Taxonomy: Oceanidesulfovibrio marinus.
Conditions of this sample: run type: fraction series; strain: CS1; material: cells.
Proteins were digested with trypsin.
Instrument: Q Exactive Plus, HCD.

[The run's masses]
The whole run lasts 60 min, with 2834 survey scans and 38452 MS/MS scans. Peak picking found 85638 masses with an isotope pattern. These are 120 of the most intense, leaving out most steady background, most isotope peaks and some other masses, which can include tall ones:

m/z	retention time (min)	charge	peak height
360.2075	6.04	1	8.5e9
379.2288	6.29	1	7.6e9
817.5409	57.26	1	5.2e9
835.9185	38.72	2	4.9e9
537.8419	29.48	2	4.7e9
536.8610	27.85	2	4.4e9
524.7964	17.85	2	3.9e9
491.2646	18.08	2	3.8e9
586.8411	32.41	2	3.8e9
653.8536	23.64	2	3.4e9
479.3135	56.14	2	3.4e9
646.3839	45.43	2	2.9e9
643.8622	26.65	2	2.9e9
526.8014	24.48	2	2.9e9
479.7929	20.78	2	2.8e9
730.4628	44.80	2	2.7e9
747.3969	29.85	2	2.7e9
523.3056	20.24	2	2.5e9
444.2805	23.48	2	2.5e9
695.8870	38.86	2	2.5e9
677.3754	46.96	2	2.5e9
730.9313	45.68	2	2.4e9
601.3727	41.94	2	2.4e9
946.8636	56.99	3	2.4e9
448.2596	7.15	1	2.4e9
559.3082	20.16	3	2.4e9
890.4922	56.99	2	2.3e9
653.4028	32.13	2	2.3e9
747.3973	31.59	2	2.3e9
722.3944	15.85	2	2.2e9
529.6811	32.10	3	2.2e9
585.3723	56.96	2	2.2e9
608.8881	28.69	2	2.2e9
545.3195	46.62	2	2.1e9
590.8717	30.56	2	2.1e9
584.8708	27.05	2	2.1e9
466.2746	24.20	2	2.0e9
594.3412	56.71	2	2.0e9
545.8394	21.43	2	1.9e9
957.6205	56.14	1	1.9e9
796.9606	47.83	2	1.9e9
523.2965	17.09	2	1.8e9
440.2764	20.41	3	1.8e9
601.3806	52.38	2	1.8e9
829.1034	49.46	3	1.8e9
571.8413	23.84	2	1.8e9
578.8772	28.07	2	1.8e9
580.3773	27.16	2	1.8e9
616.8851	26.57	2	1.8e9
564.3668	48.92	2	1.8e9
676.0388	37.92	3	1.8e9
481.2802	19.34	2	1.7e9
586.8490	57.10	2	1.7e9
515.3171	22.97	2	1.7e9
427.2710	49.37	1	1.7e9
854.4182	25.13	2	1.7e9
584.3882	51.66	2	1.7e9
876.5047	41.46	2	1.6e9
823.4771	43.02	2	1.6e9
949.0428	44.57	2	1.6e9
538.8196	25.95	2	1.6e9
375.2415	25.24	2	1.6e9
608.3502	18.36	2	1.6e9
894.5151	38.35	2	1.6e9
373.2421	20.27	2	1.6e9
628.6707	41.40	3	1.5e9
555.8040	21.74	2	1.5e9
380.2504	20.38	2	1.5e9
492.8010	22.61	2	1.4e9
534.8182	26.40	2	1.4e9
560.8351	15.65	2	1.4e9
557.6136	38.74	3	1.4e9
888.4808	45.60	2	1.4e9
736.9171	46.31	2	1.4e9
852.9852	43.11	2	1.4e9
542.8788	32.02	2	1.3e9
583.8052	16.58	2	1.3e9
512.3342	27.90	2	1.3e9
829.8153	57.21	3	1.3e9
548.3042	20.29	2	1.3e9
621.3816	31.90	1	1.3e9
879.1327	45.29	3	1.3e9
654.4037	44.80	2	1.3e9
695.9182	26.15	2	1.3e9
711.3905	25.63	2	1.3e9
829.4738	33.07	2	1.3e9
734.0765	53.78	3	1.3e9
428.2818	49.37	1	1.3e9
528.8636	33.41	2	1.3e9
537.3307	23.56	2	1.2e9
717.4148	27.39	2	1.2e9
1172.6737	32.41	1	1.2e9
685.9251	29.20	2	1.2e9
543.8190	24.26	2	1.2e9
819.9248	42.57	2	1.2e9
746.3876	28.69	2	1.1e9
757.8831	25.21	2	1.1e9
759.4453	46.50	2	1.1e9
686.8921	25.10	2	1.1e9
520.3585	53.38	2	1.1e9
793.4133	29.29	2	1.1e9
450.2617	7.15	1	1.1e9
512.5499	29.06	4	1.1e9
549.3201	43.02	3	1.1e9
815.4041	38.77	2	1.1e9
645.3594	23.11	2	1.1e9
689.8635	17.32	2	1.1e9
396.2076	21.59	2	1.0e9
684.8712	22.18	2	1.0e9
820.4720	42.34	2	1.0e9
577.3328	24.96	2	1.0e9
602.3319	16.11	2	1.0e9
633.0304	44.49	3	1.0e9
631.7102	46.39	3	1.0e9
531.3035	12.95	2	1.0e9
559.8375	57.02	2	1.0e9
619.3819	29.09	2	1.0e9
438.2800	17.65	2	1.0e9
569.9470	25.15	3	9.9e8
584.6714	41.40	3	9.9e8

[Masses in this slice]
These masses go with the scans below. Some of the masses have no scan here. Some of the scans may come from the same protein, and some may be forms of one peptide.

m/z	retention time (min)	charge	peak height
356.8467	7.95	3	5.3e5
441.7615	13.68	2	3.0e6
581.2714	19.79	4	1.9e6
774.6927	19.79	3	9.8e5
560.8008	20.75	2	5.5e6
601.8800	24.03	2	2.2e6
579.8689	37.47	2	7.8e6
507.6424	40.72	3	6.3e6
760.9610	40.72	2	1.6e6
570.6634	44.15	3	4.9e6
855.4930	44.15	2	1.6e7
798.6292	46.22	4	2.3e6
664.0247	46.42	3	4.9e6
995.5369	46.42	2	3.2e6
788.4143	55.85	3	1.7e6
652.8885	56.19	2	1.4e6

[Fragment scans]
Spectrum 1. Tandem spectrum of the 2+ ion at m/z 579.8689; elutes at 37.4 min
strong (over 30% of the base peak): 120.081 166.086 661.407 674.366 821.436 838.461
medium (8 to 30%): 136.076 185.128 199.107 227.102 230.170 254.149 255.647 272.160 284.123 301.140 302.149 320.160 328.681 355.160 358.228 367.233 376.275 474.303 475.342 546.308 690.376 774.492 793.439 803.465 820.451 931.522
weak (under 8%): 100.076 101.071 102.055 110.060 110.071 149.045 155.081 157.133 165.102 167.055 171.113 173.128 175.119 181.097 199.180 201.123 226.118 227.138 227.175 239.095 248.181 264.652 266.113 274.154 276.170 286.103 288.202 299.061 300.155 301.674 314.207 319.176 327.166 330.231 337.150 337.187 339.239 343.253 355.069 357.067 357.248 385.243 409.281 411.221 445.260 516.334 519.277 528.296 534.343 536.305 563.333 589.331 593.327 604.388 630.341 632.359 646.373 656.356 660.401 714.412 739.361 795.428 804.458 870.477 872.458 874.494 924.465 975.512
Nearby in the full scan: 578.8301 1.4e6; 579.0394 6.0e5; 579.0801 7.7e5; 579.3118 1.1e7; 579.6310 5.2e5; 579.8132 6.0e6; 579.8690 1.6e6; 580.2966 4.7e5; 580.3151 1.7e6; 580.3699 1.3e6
Fragment matches:
376.275 → y1 +K[TMT6plex]
475.342 → y2 +V
604.388 → y3 +E
661.407 → y4 +G
774.492 → y5 +L
185.128 → b2 +LA
272.160 → b3 +S
385.243 → b4 +L
254.149 → b3-H2O
367.233 → b4-H2O
157.133 → a2
357.248 → a4
102.055 → immonium E
230.170 → whole tag
Top hit: LASLLGEVK[TMT6plex], 0.99

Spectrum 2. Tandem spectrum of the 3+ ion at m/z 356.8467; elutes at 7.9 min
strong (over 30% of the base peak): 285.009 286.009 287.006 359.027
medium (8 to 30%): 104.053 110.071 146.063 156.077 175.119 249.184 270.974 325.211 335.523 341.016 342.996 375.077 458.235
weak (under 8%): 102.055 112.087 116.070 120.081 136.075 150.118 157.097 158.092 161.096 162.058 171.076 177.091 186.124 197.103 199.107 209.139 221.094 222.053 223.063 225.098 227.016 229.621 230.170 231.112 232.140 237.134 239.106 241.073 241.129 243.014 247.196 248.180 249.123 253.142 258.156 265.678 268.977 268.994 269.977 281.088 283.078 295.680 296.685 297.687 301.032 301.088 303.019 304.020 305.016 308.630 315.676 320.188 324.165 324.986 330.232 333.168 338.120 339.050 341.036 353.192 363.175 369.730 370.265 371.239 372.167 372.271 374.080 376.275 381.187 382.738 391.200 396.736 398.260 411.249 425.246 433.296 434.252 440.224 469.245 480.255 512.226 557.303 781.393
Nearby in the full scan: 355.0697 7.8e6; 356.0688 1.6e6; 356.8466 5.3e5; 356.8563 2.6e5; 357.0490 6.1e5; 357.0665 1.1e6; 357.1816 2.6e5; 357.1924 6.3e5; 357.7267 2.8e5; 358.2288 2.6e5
Fragment matches:
175.119 → y1 +R
232.140 → y2 +G
458.235 → y4 +PE
229.621 → y4++
557.303 → y5 +V
781.393 → y7 +SH
391.200 → y7++
469.245 → y9++ +GV
512.226 → b5
158.092 → y1-NH3
440.224 → y4-H2O
102.055 → immonium E
104.053 → immonium M
110.071 → immonium H
112.087 → immonium R-NH3
Top hit: MGVSHVPEGR, 0.70

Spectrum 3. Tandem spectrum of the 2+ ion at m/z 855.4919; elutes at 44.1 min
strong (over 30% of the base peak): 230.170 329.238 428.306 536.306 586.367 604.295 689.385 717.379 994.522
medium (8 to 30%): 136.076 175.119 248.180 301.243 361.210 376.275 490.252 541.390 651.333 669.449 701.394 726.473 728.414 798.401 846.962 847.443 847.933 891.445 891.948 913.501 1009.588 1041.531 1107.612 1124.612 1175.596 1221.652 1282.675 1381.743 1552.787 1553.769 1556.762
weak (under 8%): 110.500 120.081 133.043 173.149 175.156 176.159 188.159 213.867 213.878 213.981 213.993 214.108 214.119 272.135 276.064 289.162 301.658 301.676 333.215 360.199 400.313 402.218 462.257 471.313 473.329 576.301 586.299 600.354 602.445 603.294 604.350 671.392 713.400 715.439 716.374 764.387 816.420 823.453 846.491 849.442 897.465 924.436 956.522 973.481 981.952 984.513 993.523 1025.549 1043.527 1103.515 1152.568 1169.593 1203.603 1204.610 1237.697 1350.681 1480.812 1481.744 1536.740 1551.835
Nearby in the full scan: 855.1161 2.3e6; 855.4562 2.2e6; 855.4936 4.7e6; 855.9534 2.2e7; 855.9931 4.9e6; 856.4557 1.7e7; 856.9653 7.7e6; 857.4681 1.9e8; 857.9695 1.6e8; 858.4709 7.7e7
Fragment matches:
175.119 → y1 +R
289.162 → y2 +N
360.199 → y3 +A
586.367 → y5 +LL
701.394 → y6 +D
816.420 → y7 +D
984.513 → y9 +PA
1041.531 → y10 +G
1169.593 → y11 +Q
1282.675 → y12 +L
1381.743 → y13 +V
329.238 → b1 +[TMT6plex]-V
428.306 → b2 +V
541.390 → b3 +L
669.449 → b4 +Q
726.473 → b5 +G
1009.588 → b8 +PAD
1124.612 → b9 +D
1237.697 → b10 +L
272.135 → y2-NH3
1152.568 → y11-NH3
301.243 → a1
400.313 → a2
846.491 → p-H2O++
230.170 → whole tag
Top hit: [TMT6plex]-VVLQGPADDLLANR, 0.99

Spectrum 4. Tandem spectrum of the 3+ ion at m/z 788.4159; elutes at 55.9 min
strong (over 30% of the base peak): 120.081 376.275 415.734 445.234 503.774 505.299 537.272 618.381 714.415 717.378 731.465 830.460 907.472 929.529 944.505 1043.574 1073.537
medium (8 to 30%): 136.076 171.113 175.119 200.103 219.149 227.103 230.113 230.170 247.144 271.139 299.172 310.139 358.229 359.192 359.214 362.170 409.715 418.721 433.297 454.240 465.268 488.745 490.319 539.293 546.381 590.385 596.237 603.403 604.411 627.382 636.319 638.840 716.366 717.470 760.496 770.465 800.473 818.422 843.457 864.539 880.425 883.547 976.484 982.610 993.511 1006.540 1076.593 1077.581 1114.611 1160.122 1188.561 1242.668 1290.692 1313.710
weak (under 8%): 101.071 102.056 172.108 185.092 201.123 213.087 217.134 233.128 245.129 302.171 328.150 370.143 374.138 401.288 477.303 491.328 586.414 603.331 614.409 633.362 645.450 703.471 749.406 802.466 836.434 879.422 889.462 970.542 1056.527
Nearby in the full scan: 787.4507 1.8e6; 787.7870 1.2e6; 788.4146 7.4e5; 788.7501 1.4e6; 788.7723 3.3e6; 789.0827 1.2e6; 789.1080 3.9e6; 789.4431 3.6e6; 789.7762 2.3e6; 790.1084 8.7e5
Fragment matches:
175.119 → y1 +R
716.366 → y7
976.484 → y9 +PY
488.745 → y9++
1073.537 → y10 +P
537.272 → y10++
1188.561 → y11 +D
359.214 → b1 +[TMT6plex]-E
603.331 → b3 +PF
717.378 → b4 +N
830.460 → b5 +L
929.529 → b6 +V
1076.593 → b7 +F
1290.692 → b9 +VD
802.466 → a5
299.172 → int NLA
310.139 → int DPP
362.170 → int FVD
102.056 → immonium E
120.081 → immonium F
136.076 → immonium Y
230.170 → whole tag
Top hit: [TMT6plex]-EPFNLVFVDPPYGENLAGR, 0.99

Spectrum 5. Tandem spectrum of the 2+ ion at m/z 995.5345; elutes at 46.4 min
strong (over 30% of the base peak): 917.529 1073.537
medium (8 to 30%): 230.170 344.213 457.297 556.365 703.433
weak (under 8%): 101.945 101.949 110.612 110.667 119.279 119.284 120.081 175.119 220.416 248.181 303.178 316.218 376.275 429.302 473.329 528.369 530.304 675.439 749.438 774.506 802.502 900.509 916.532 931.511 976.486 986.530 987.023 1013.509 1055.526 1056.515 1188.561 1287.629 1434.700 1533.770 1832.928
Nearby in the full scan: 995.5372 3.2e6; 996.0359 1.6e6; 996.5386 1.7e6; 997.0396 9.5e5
Against scan 4, this peptide measures about 373.17 Da lighter. The peaks in common include scan 4's y1, y9, y10 and y11. Shifted by that mass: scan 4's b4 to 344.213 (b1 here), b5 to 457.297 (b2 here), b6 to 556.365 (b3 here), b7 to 703.433 (b4 here), b9 to 917.529 (b6 here).
Fragment matches:
175.119 → y1 +R
303.178 → y3 +AG
530.304 → y5 +NL
976.486 → y9
1073.537 → y10 +P
1188.561 → y11 +D
1287.629 → y12 +V
1434.700 → y13 +F
1533.770 → y14 +V
344.213 → b1 +[TMT6plex]-N
457.297 → b2 +L
556.365 → b3 +V
703.433 → b4 +F
802.502 → b5 +V
917.529 → b6 +D
1055.526 → y10-H2O
1056.515 → y10-NH3
900.509 → b6-NH3
316.218 → a1
429.302 → a2
528.369 → a3
675.439 → a4
774.506 → a5
986.530 → p-H2O++
987.023 → p-NH3++
120.081 → immonium F
230.170 → whole tag
Top hit: [TMT6plex]-NLVFVDPPYGENLAGR, 0.99

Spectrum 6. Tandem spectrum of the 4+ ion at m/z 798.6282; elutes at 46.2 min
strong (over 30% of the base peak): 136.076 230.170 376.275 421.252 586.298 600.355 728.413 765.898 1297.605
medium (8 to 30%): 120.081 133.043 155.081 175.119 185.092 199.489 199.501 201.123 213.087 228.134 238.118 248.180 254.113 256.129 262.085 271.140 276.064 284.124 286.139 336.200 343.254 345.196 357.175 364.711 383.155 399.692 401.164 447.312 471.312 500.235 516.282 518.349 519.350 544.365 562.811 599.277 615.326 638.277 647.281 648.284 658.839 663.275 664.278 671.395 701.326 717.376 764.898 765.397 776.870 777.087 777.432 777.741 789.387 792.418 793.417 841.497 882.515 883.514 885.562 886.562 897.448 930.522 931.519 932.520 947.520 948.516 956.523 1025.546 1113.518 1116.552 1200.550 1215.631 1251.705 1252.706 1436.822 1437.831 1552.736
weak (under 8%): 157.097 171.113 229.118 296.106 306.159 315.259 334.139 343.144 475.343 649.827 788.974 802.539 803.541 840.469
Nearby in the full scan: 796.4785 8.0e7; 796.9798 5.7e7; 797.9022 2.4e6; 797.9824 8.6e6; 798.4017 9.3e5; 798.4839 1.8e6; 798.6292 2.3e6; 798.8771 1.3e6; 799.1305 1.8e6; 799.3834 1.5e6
Fragment matches:
175.119 → y1 +R
586.298 → y4 +TFY
701.326 → y5 +D
399.692 → y6++ +P
897.448 → y7 +V
1113.518 → y9 +SE
1200.550 → y10 +S
1297.605 → y11 +P
1552.736 → y14 +PGT
776.870 → y14++
471.312 → b3 +[TMT6plex]-GAI
600.355 → b4 +E
671.395 → b5 +A
728.413 → b6 +G
841.497 → b7 +I
956.523 → b8 +D
1116.552 → b9 +C[Carbamidomethyl]
1215.631 → b10 +V
238.118 → int PGT-H2O
256.129 → int PGT
286.139 → int GID
357.175 → int AGID
401.164 → int PSSE
500.235 → int PSSEV
120.081 → immonium F
133.043 → immonium C(cam)
136.076 → immonium Y
230.170 → whole tag
Top hit: [TMT6plex]-GAIEAGIDC[Carbamidomethyl]VTC[Carbamidomethyl]YPGTPSSEVPDTFYR, 0.99

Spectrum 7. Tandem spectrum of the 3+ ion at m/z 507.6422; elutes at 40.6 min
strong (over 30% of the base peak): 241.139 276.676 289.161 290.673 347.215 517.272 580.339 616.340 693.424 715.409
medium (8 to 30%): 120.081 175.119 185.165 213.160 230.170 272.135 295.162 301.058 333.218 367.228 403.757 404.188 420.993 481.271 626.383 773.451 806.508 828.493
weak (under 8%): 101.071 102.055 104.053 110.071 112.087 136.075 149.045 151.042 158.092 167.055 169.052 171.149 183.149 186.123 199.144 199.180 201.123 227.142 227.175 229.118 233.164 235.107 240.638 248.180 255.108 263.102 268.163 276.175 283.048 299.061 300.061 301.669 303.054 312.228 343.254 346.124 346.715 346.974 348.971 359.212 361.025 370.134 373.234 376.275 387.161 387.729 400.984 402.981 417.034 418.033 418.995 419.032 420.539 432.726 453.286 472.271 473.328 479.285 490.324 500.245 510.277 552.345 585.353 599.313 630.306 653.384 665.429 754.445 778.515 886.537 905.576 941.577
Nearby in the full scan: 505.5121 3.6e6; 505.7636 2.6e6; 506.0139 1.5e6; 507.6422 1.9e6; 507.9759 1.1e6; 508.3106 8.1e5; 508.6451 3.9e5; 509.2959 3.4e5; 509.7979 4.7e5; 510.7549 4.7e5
Fragment matches:
175.119 → y1 +R
289.161 → y2 +N
404.188 → y3 +D
517.272 → y4 +L
616.340 → y5 +V
715.409 → y6 +V
828.493 → y7 +L
941.577 → y8 +L
367.228 → b1 +[TMT6plex]-H
481.271 → b2 +N
241.139 → b2++
580.339 → b3 +V
290.673 → b3++
693.424 → b4 +L
347.215 → b4++
806.508 → b5 +L
403.757 → b5++
905.576 → b6 +V
158.092 → y1-NH3
272.135 → y2-NH3
387.161 → y3-NH3
500.245 → y4-NH3
599.313 → y5-NH3
552.345 → a3
665.429 → a4
778.515 → a5
171.149 → int VV-CO
185.165 → int VL-CO
199.144 → int VV
199.180 → int LL-CO
201.123 → int LD-CO
213.160 → int VL
227.175 → int LL
229.118 → int LD
312.228 → int LVV
110.071 → immonium H
112.087 → immonium R-NH3
230.170 → whole tag
Top hit: [TMT6plex]-HNVLLVVLDNR, 0.99

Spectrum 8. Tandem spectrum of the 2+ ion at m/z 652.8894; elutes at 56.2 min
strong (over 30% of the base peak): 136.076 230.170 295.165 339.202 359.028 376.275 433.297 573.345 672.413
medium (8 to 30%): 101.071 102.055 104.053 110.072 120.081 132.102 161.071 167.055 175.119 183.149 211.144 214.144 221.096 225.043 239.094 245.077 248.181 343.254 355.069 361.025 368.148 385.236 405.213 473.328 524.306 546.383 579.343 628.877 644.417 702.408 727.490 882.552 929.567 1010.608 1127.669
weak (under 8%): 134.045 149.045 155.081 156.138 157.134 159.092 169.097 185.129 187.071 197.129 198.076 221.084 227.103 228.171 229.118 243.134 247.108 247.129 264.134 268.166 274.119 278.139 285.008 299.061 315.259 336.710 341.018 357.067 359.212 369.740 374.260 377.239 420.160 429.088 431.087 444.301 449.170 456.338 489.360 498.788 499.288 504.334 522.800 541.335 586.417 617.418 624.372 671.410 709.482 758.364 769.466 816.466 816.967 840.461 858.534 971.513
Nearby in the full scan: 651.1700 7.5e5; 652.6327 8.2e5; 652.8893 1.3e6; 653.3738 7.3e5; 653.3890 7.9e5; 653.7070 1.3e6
Fragment matches:
132.102 → y1 +L
295.165 → y2 +Y
343.254 → b1 +[TMT6plex]-L
444.301 → b2 +T
573.345 → b3 +E
672.413 → b4 +V
769.466 → b5 +P
882.552 → b6 +I
1010.608 → b7 +Q
405.213 → y3-H2O
315.259 → a1
644.417 → a4
339.202 → int PIQ
101.071 → immonium Q
102.055 → immonium E
136.076 → immonium Y
230.170 → whole tag
Top hit: [TMT6plex]-LTEVPIQYL, 0.99

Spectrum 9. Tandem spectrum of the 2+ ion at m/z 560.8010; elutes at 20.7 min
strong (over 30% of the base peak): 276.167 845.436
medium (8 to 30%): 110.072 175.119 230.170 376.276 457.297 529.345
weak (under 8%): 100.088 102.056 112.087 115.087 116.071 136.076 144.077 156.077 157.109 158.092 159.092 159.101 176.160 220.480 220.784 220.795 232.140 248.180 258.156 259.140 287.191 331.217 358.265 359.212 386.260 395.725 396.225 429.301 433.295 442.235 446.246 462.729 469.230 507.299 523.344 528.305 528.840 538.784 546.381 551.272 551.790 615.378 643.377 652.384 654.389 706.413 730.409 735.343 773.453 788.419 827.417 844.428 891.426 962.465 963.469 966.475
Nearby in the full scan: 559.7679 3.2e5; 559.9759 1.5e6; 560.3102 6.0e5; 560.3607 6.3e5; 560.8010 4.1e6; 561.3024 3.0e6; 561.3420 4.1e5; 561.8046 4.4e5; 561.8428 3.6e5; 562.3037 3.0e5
Fragment matches:
175.119 → y1 +R
276.167 → y2 +T
735.343 → y6
287.191 → b1 +[TMT6plex]-G
386.260 → b2 +V
457.297 → b3 +A
643.377 → b4 +W
730.409 → b5 +S
845.436 → b6 +D
157.109 → y1-H2O
158.092 → y1-NH3
258.156 → y2-H2O
259.140 → y2-NH3
827.417 → b6-H2O
358.265 → a2
429.301 → a3
615.378 → a4
112.087 → immonium R-NH3
159.092 → immonium W
230.170 → whole tag
Top hit: [TMT6plex]-GVAWSDTR, 0.99

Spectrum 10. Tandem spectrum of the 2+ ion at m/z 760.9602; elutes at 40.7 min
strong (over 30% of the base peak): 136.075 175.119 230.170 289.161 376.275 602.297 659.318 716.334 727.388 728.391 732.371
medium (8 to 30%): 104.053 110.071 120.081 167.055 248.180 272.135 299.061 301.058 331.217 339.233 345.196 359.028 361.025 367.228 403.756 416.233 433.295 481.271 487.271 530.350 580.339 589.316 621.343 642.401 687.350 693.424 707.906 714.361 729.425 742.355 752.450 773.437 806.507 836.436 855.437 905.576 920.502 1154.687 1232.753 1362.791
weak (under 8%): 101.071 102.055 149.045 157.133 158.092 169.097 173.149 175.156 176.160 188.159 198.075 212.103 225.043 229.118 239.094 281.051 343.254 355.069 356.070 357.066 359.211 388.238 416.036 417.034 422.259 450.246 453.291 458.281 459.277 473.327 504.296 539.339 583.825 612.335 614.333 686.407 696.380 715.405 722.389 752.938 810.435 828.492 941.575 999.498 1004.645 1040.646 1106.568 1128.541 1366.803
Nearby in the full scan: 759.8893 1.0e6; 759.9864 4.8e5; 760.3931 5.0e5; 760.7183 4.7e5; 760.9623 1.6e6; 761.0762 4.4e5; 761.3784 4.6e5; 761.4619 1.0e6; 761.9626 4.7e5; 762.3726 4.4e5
Same neutral mass as scan 7, at another charge and at about the same time. The peaks in common include that scan's b5, b5++, b6, y1, y2, y6, y7 and y8.
Fragment matches:
175.119 → y1 +R
289.161 → y2 +N
715.405 → y6
828.492 → y7 +L
941.575 → y8 +L
1040.646 → y9 +V
1154.687 → y10 +N
367.228 → b1 +[TMT6plex]-H
481.271 → b2 +N
580.339 → b3 +V
693.424 → b4 +L
806.507 → b5 +L
403.756 → b5++
905.576 → b6 +V
453.291 → b6++
1004.645 → b7 +V
1232.753 → b9 +LD
158.092 → y1-NH3
272.135 → y2-NH3
339.233 → a1
752.450 → p-NH3++
110.071 → immonium H
230.170 → whole tag
Top hit: [TMT6plex]-HNVLLVVLDNR, 0.99

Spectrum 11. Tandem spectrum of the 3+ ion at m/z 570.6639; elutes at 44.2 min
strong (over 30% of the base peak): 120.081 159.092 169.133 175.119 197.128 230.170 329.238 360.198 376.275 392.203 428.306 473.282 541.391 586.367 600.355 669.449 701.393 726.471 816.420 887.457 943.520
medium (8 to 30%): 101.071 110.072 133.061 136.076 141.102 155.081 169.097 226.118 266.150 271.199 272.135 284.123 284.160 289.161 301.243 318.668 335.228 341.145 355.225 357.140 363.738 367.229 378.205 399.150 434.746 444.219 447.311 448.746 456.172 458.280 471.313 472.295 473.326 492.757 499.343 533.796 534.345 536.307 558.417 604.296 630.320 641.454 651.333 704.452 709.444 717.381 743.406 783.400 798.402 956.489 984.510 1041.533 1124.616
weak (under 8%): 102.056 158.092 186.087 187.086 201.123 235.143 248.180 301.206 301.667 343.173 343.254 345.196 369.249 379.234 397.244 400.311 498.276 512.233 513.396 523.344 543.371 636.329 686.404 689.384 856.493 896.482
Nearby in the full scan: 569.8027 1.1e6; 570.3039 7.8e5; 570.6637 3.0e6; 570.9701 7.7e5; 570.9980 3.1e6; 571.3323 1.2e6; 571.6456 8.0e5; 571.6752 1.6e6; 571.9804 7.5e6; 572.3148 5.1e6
Same neutral mass as scan 3, at another charge and at about the same time. Shared peaks include scan 3's y1, y2, y3, y5, y6, y7, y9 and y10.
Fragment matches:
175.119 → y1 +R
289.161 → y2 +N
360.198 → y3 +A
473.282 → y4 +L
586.367 → y5 +L
701.393 → y6 +D
816.420 → y7 +D
887.457 → y8 +A
984.510 → y9 +P
492.757 → y9++
1041.533 → y10 +G
329.238 → b1 +[TMT6plex]-V
428.306 → b2 +V
541.391 → b3 +L
669.449 → b4 +Q
726.471 → b5 +G
1124.616 → b9
158.092 → y1-NH3
272.135 → y2-NH3
343.173 → y3-NH3
798.402 → y7-H2O
709.444 → b5-NH3
301.243 → a1
400.311 → a2
513.396 → a3
641.454 → a4
141.102 → int PA-CO
155.081 → int GP
169.097 → int PA
186.087 → int QG
226.118 → int GPA
284.123 → int PAD
341.145 → int GPAD
399.150 → int PADD
512.233 → int PADDL
101.071 → immonium Q
230.170 → whole tag
Top hit: [TMT6plex]-VVLQGPADDLLANR, 0.99

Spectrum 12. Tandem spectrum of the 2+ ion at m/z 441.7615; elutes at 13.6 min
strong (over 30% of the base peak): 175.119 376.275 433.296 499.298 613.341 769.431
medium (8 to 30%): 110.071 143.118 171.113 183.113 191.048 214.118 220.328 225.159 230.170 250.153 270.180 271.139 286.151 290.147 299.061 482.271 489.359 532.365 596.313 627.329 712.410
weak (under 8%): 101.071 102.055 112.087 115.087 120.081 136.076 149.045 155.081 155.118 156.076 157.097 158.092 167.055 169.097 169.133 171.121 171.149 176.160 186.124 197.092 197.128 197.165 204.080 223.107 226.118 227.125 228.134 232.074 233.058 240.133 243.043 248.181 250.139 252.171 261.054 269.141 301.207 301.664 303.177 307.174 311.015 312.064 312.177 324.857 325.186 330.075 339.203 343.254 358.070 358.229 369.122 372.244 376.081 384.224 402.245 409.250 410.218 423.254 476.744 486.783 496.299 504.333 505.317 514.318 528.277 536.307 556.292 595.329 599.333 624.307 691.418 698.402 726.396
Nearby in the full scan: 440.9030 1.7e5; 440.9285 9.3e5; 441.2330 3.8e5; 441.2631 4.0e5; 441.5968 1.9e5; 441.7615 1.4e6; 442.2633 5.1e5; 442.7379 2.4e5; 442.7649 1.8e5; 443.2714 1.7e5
Fragment matches:
175.119 → y1 +R
303.177 → y2 +Q
402.245 → y3 +V
499.298 → y4 +P
250.153 → y4++
613.341 → y5 +N
307.174 → y5++
712.410 → y6 +V
769.431 → y7 +G
171.113 → b2 +LG
270.180 → b3 +V
384.224 → b4 +N
158.092 → y1-NH3
286.151 → y2-NH3
482.271 → y4-NH3
596.313 → y5-NH3
252.171 → b3-H2O
143.118 → a2
157.097 → int GV
169.133 → int PV-CO
186.124 → int VN-CO
197.128 → int PV
214.118 → int VN
228.134 → int VQ
271.139 → int GVN
325.186 → int PVQ
101.071 → immonium Q
112.087 → immonium R-NH3
Top hit: LGVNPVQR, 0.99

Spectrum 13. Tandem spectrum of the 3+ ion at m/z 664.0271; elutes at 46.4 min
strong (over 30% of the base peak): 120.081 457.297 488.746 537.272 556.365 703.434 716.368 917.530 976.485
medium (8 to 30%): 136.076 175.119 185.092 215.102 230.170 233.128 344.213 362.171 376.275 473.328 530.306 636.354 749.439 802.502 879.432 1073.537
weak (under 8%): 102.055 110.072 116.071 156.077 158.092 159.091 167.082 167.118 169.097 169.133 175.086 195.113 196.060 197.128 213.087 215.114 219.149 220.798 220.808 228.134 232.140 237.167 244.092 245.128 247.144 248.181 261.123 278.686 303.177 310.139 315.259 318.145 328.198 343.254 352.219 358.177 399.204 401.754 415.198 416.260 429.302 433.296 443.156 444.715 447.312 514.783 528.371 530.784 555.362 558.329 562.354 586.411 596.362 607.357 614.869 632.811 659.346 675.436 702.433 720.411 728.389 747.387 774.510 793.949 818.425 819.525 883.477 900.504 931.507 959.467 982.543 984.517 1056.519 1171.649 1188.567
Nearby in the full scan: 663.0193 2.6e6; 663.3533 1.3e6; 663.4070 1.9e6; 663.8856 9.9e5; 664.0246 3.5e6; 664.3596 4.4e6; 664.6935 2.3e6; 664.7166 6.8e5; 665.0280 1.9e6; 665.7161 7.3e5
Same neutral mass as scan 5, at another charge and at about the same time. Shared peaks include that scan's b5, b6, y1, y3, y5, y9, y10 and y11.
Fragment matches:
175.119 → y1 +R
232.140 → y2 +G
303.177 → y3 +A
416.260 → y4 +L
530.306 → y5 +N
659.346 → y6 +E
716.368 → y7 +G
879.432 → y8 +Y
976.485 → y9 +P
488.746 → y9++
1073.537 → y10 +P
537.272 → y10++
1188.567 → y11 +D
344.213 → b1 +[TMT6plex]-N
457.297 → b2 +L
556.365 → b3 +V
703.434 → b4 +F
802.502 → b5 +V
917.530 → b6 +D
158.092 → y1-NH3
215.114 → y2-NH3
1056.519 → y10-NH3
900.504 → b6-NH3
429.302 → a2
528.371 → a3
675.436 → a4
774.510 → a5
167.118 → int PP-CO
185.092 → int DP-CO
195.113 → int PP
213.087 → int DP
215.102 → int VD
219.149 → int VF-CO
228.134 → int NL
233.128 → int PY-CO
244.092 → int EN
247.144 → int VF
261.123 → int PY
310.139 → int DPP
318.145 → int PYG
358.177 → int PPY
362.171 → int FVD
415.198 → int PPYG
102.055 → immonium E
120.081 → immonium F
136.076 → immonium Y
230.170 → whole tag
Top hit: [TMT6plex]-NLVFVDPPYGENLAGR, 0.99

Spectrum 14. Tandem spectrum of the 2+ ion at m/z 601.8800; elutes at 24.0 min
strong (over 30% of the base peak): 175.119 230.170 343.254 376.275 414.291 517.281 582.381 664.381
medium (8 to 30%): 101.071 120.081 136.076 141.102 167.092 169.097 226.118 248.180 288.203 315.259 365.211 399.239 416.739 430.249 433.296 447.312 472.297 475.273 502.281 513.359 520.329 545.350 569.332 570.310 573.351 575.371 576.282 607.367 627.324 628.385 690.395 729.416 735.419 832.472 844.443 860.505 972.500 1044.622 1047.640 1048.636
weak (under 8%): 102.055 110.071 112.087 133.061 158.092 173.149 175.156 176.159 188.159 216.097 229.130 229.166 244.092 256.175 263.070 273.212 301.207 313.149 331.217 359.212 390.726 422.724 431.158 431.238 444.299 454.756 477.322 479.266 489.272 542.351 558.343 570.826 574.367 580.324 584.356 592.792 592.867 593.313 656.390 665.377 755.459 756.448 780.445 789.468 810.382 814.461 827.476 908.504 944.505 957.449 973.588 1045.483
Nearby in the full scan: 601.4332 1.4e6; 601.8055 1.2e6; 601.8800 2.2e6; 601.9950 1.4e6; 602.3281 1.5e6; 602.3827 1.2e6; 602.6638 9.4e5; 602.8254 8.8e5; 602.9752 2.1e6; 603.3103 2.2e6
Fragment matches:
376.275 → y1 +K[TMT6plex]
447.312 → y2 +A
575.371 → y3 +Q
690.395 → y4 +D
789.468 → y5 +V
860.505 → y6 +A
343.254 → b1 +[TMT6plex]-I
414.291 → b2 +A
513.359 → b3 +V
628.385 → b4 +D
756.448 → b5 +Q
827.476 → b6 +A
558.343 → y3-NH3
315.259 → a1
592.867 → p-H2O++
101.071 → immonium Q
230.170 → whole tag
Top hit: [TMT6plex]-IAVDQAK[TMT6plex], 0.99

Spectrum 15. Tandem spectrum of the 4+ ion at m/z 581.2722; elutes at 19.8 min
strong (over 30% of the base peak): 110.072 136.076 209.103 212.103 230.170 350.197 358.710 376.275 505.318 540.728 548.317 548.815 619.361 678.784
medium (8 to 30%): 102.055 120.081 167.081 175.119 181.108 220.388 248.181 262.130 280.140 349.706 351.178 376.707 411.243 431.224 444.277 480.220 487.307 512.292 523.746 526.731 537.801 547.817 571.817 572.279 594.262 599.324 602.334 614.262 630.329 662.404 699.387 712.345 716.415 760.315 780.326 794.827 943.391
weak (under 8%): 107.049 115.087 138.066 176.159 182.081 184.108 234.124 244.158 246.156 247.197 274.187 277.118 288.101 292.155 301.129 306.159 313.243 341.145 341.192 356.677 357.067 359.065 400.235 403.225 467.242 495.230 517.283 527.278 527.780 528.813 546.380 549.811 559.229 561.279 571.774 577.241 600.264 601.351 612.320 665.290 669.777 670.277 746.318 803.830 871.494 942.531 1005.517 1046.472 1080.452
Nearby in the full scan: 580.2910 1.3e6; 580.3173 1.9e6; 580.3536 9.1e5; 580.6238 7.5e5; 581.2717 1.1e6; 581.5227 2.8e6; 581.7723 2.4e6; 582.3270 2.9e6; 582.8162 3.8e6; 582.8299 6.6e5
Fragment matches:
376.275 → y1 +K[TMT6plex]
505.318 → y2 +E
619.361 → y3 +N
716.415 → y4 +P
358.710 → y4++
209.103 → b2 +HA
280.140 → b3 +A
351.178 → b4 +A
480.220 → b5 +E
594.262 → b6 +N
780.326 → b8 +AD
943.391 → b9 +Y
1080.452 → b10 +H
540.728 → b10++
614.262 → b11++ +F
678.784 → b12++ +E
760.315 → b13++ +Y
803.830 → b14++ +S
487.307 → y2-H2O
244.158 → y2-H2O++
601.351 → y3-H2O
602.334 → y3-NH3
699.387 → y4-NH3
349.706 → y4-H2O++
350.197 → y4-NH3++
262.130 → b3-H2O
577.241 → b6-NH3
669.777 → b12-H2O++
794.827 → b14-H2O++
181.108 → a2
184.108 → int PN-CO
212.103 → int PN
277.118 → int FE
301.129 → int YH
341.145 → int PNE
102.055 → immonium E
110.072 → immonium H
120.081 → immonium F
136.076 → immonium Y
230.170 → whole tag
670.277 → b12-H2O++ 13C
Top hit: HAAAENADYHFEYSPNEK[TMT6plex], 0.99

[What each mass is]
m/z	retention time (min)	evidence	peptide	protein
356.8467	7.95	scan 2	MGVSHVPEGR (uncertain)	livF, if the peptide is right
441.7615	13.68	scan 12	LGVNPVQR	Sporulation related domain-containing protein (A0ABX6NE49)
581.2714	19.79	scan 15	HAAAENADYHFEYSPNEK[TMT6plex]	iorA
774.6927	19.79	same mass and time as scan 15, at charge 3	HAAAENADYHFEYSPNEK[TMT6plex]	iorA
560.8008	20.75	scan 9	[TMT6plex]-GVAWSDTR	rsmD
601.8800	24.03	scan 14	[TMT6plex]-IAVDQAK[TMT6plex]	Sporulation related domain-containing protein (A0ABX6NE49)
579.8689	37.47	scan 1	LASLLGEVK[TMT6plex]	iorA
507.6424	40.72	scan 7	[TMT6plex]-HNVLLVVLDNR	iorA
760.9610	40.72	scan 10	[TMT6plex]-HNVLLVVLDNR	iorA
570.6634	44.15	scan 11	[TMT6plex]-VVLQGPADDLLANR	livF
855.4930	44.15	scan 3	[TMT6plex]-VVLQGPADDLLANR	livF
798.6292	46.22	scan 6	[TMT6plex]-GAIEAGIDC[Carbamidomethyl]VTC[Carbamidomethyl]YPGTPSSEVPDTFYR	iorA
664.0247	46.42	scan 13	[TMT6plex]-NLVFVDPPYGENLAGR	rsmD
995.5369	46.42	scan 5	[TMT6plex]-NLVFVDPPYGENLAGR	rsmD
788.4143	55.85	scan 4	[TMT6plex]-EPFNLVFVDPPYGENLAGR	rsmD
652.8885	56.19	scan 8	[TMT6plex]-LTEVPIQYL	Sporulation related domain-containing protein (A0ABX6NE49)

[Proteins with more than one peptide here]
- Scans 1, 6, 7, 10 and 15: 4 peptides of Indolepyruvate oxidoreductase subunit IorA (iorA, A0ABX6NCR0). These scans cover residues 25-51, 54-71, 291-299 and 482-492 of its 640 residues.
- Scans 4, 5, 9 and 13: 3 peptides of 16S rRNA (Guanine(966)-N(2))-methyltransferase RsmD (rsmD, A0ABX6NAC2). These scans cover residues 40-47 and 116-134 of its 189 residues.
- Scans 8, 12 and 14: 3 peptides of Sporulation related domain-containing protein (E8L03_08030, A0ABX6NE49). These scans cover residues 157-164, 351-357 and 379-387 of its 418 residues.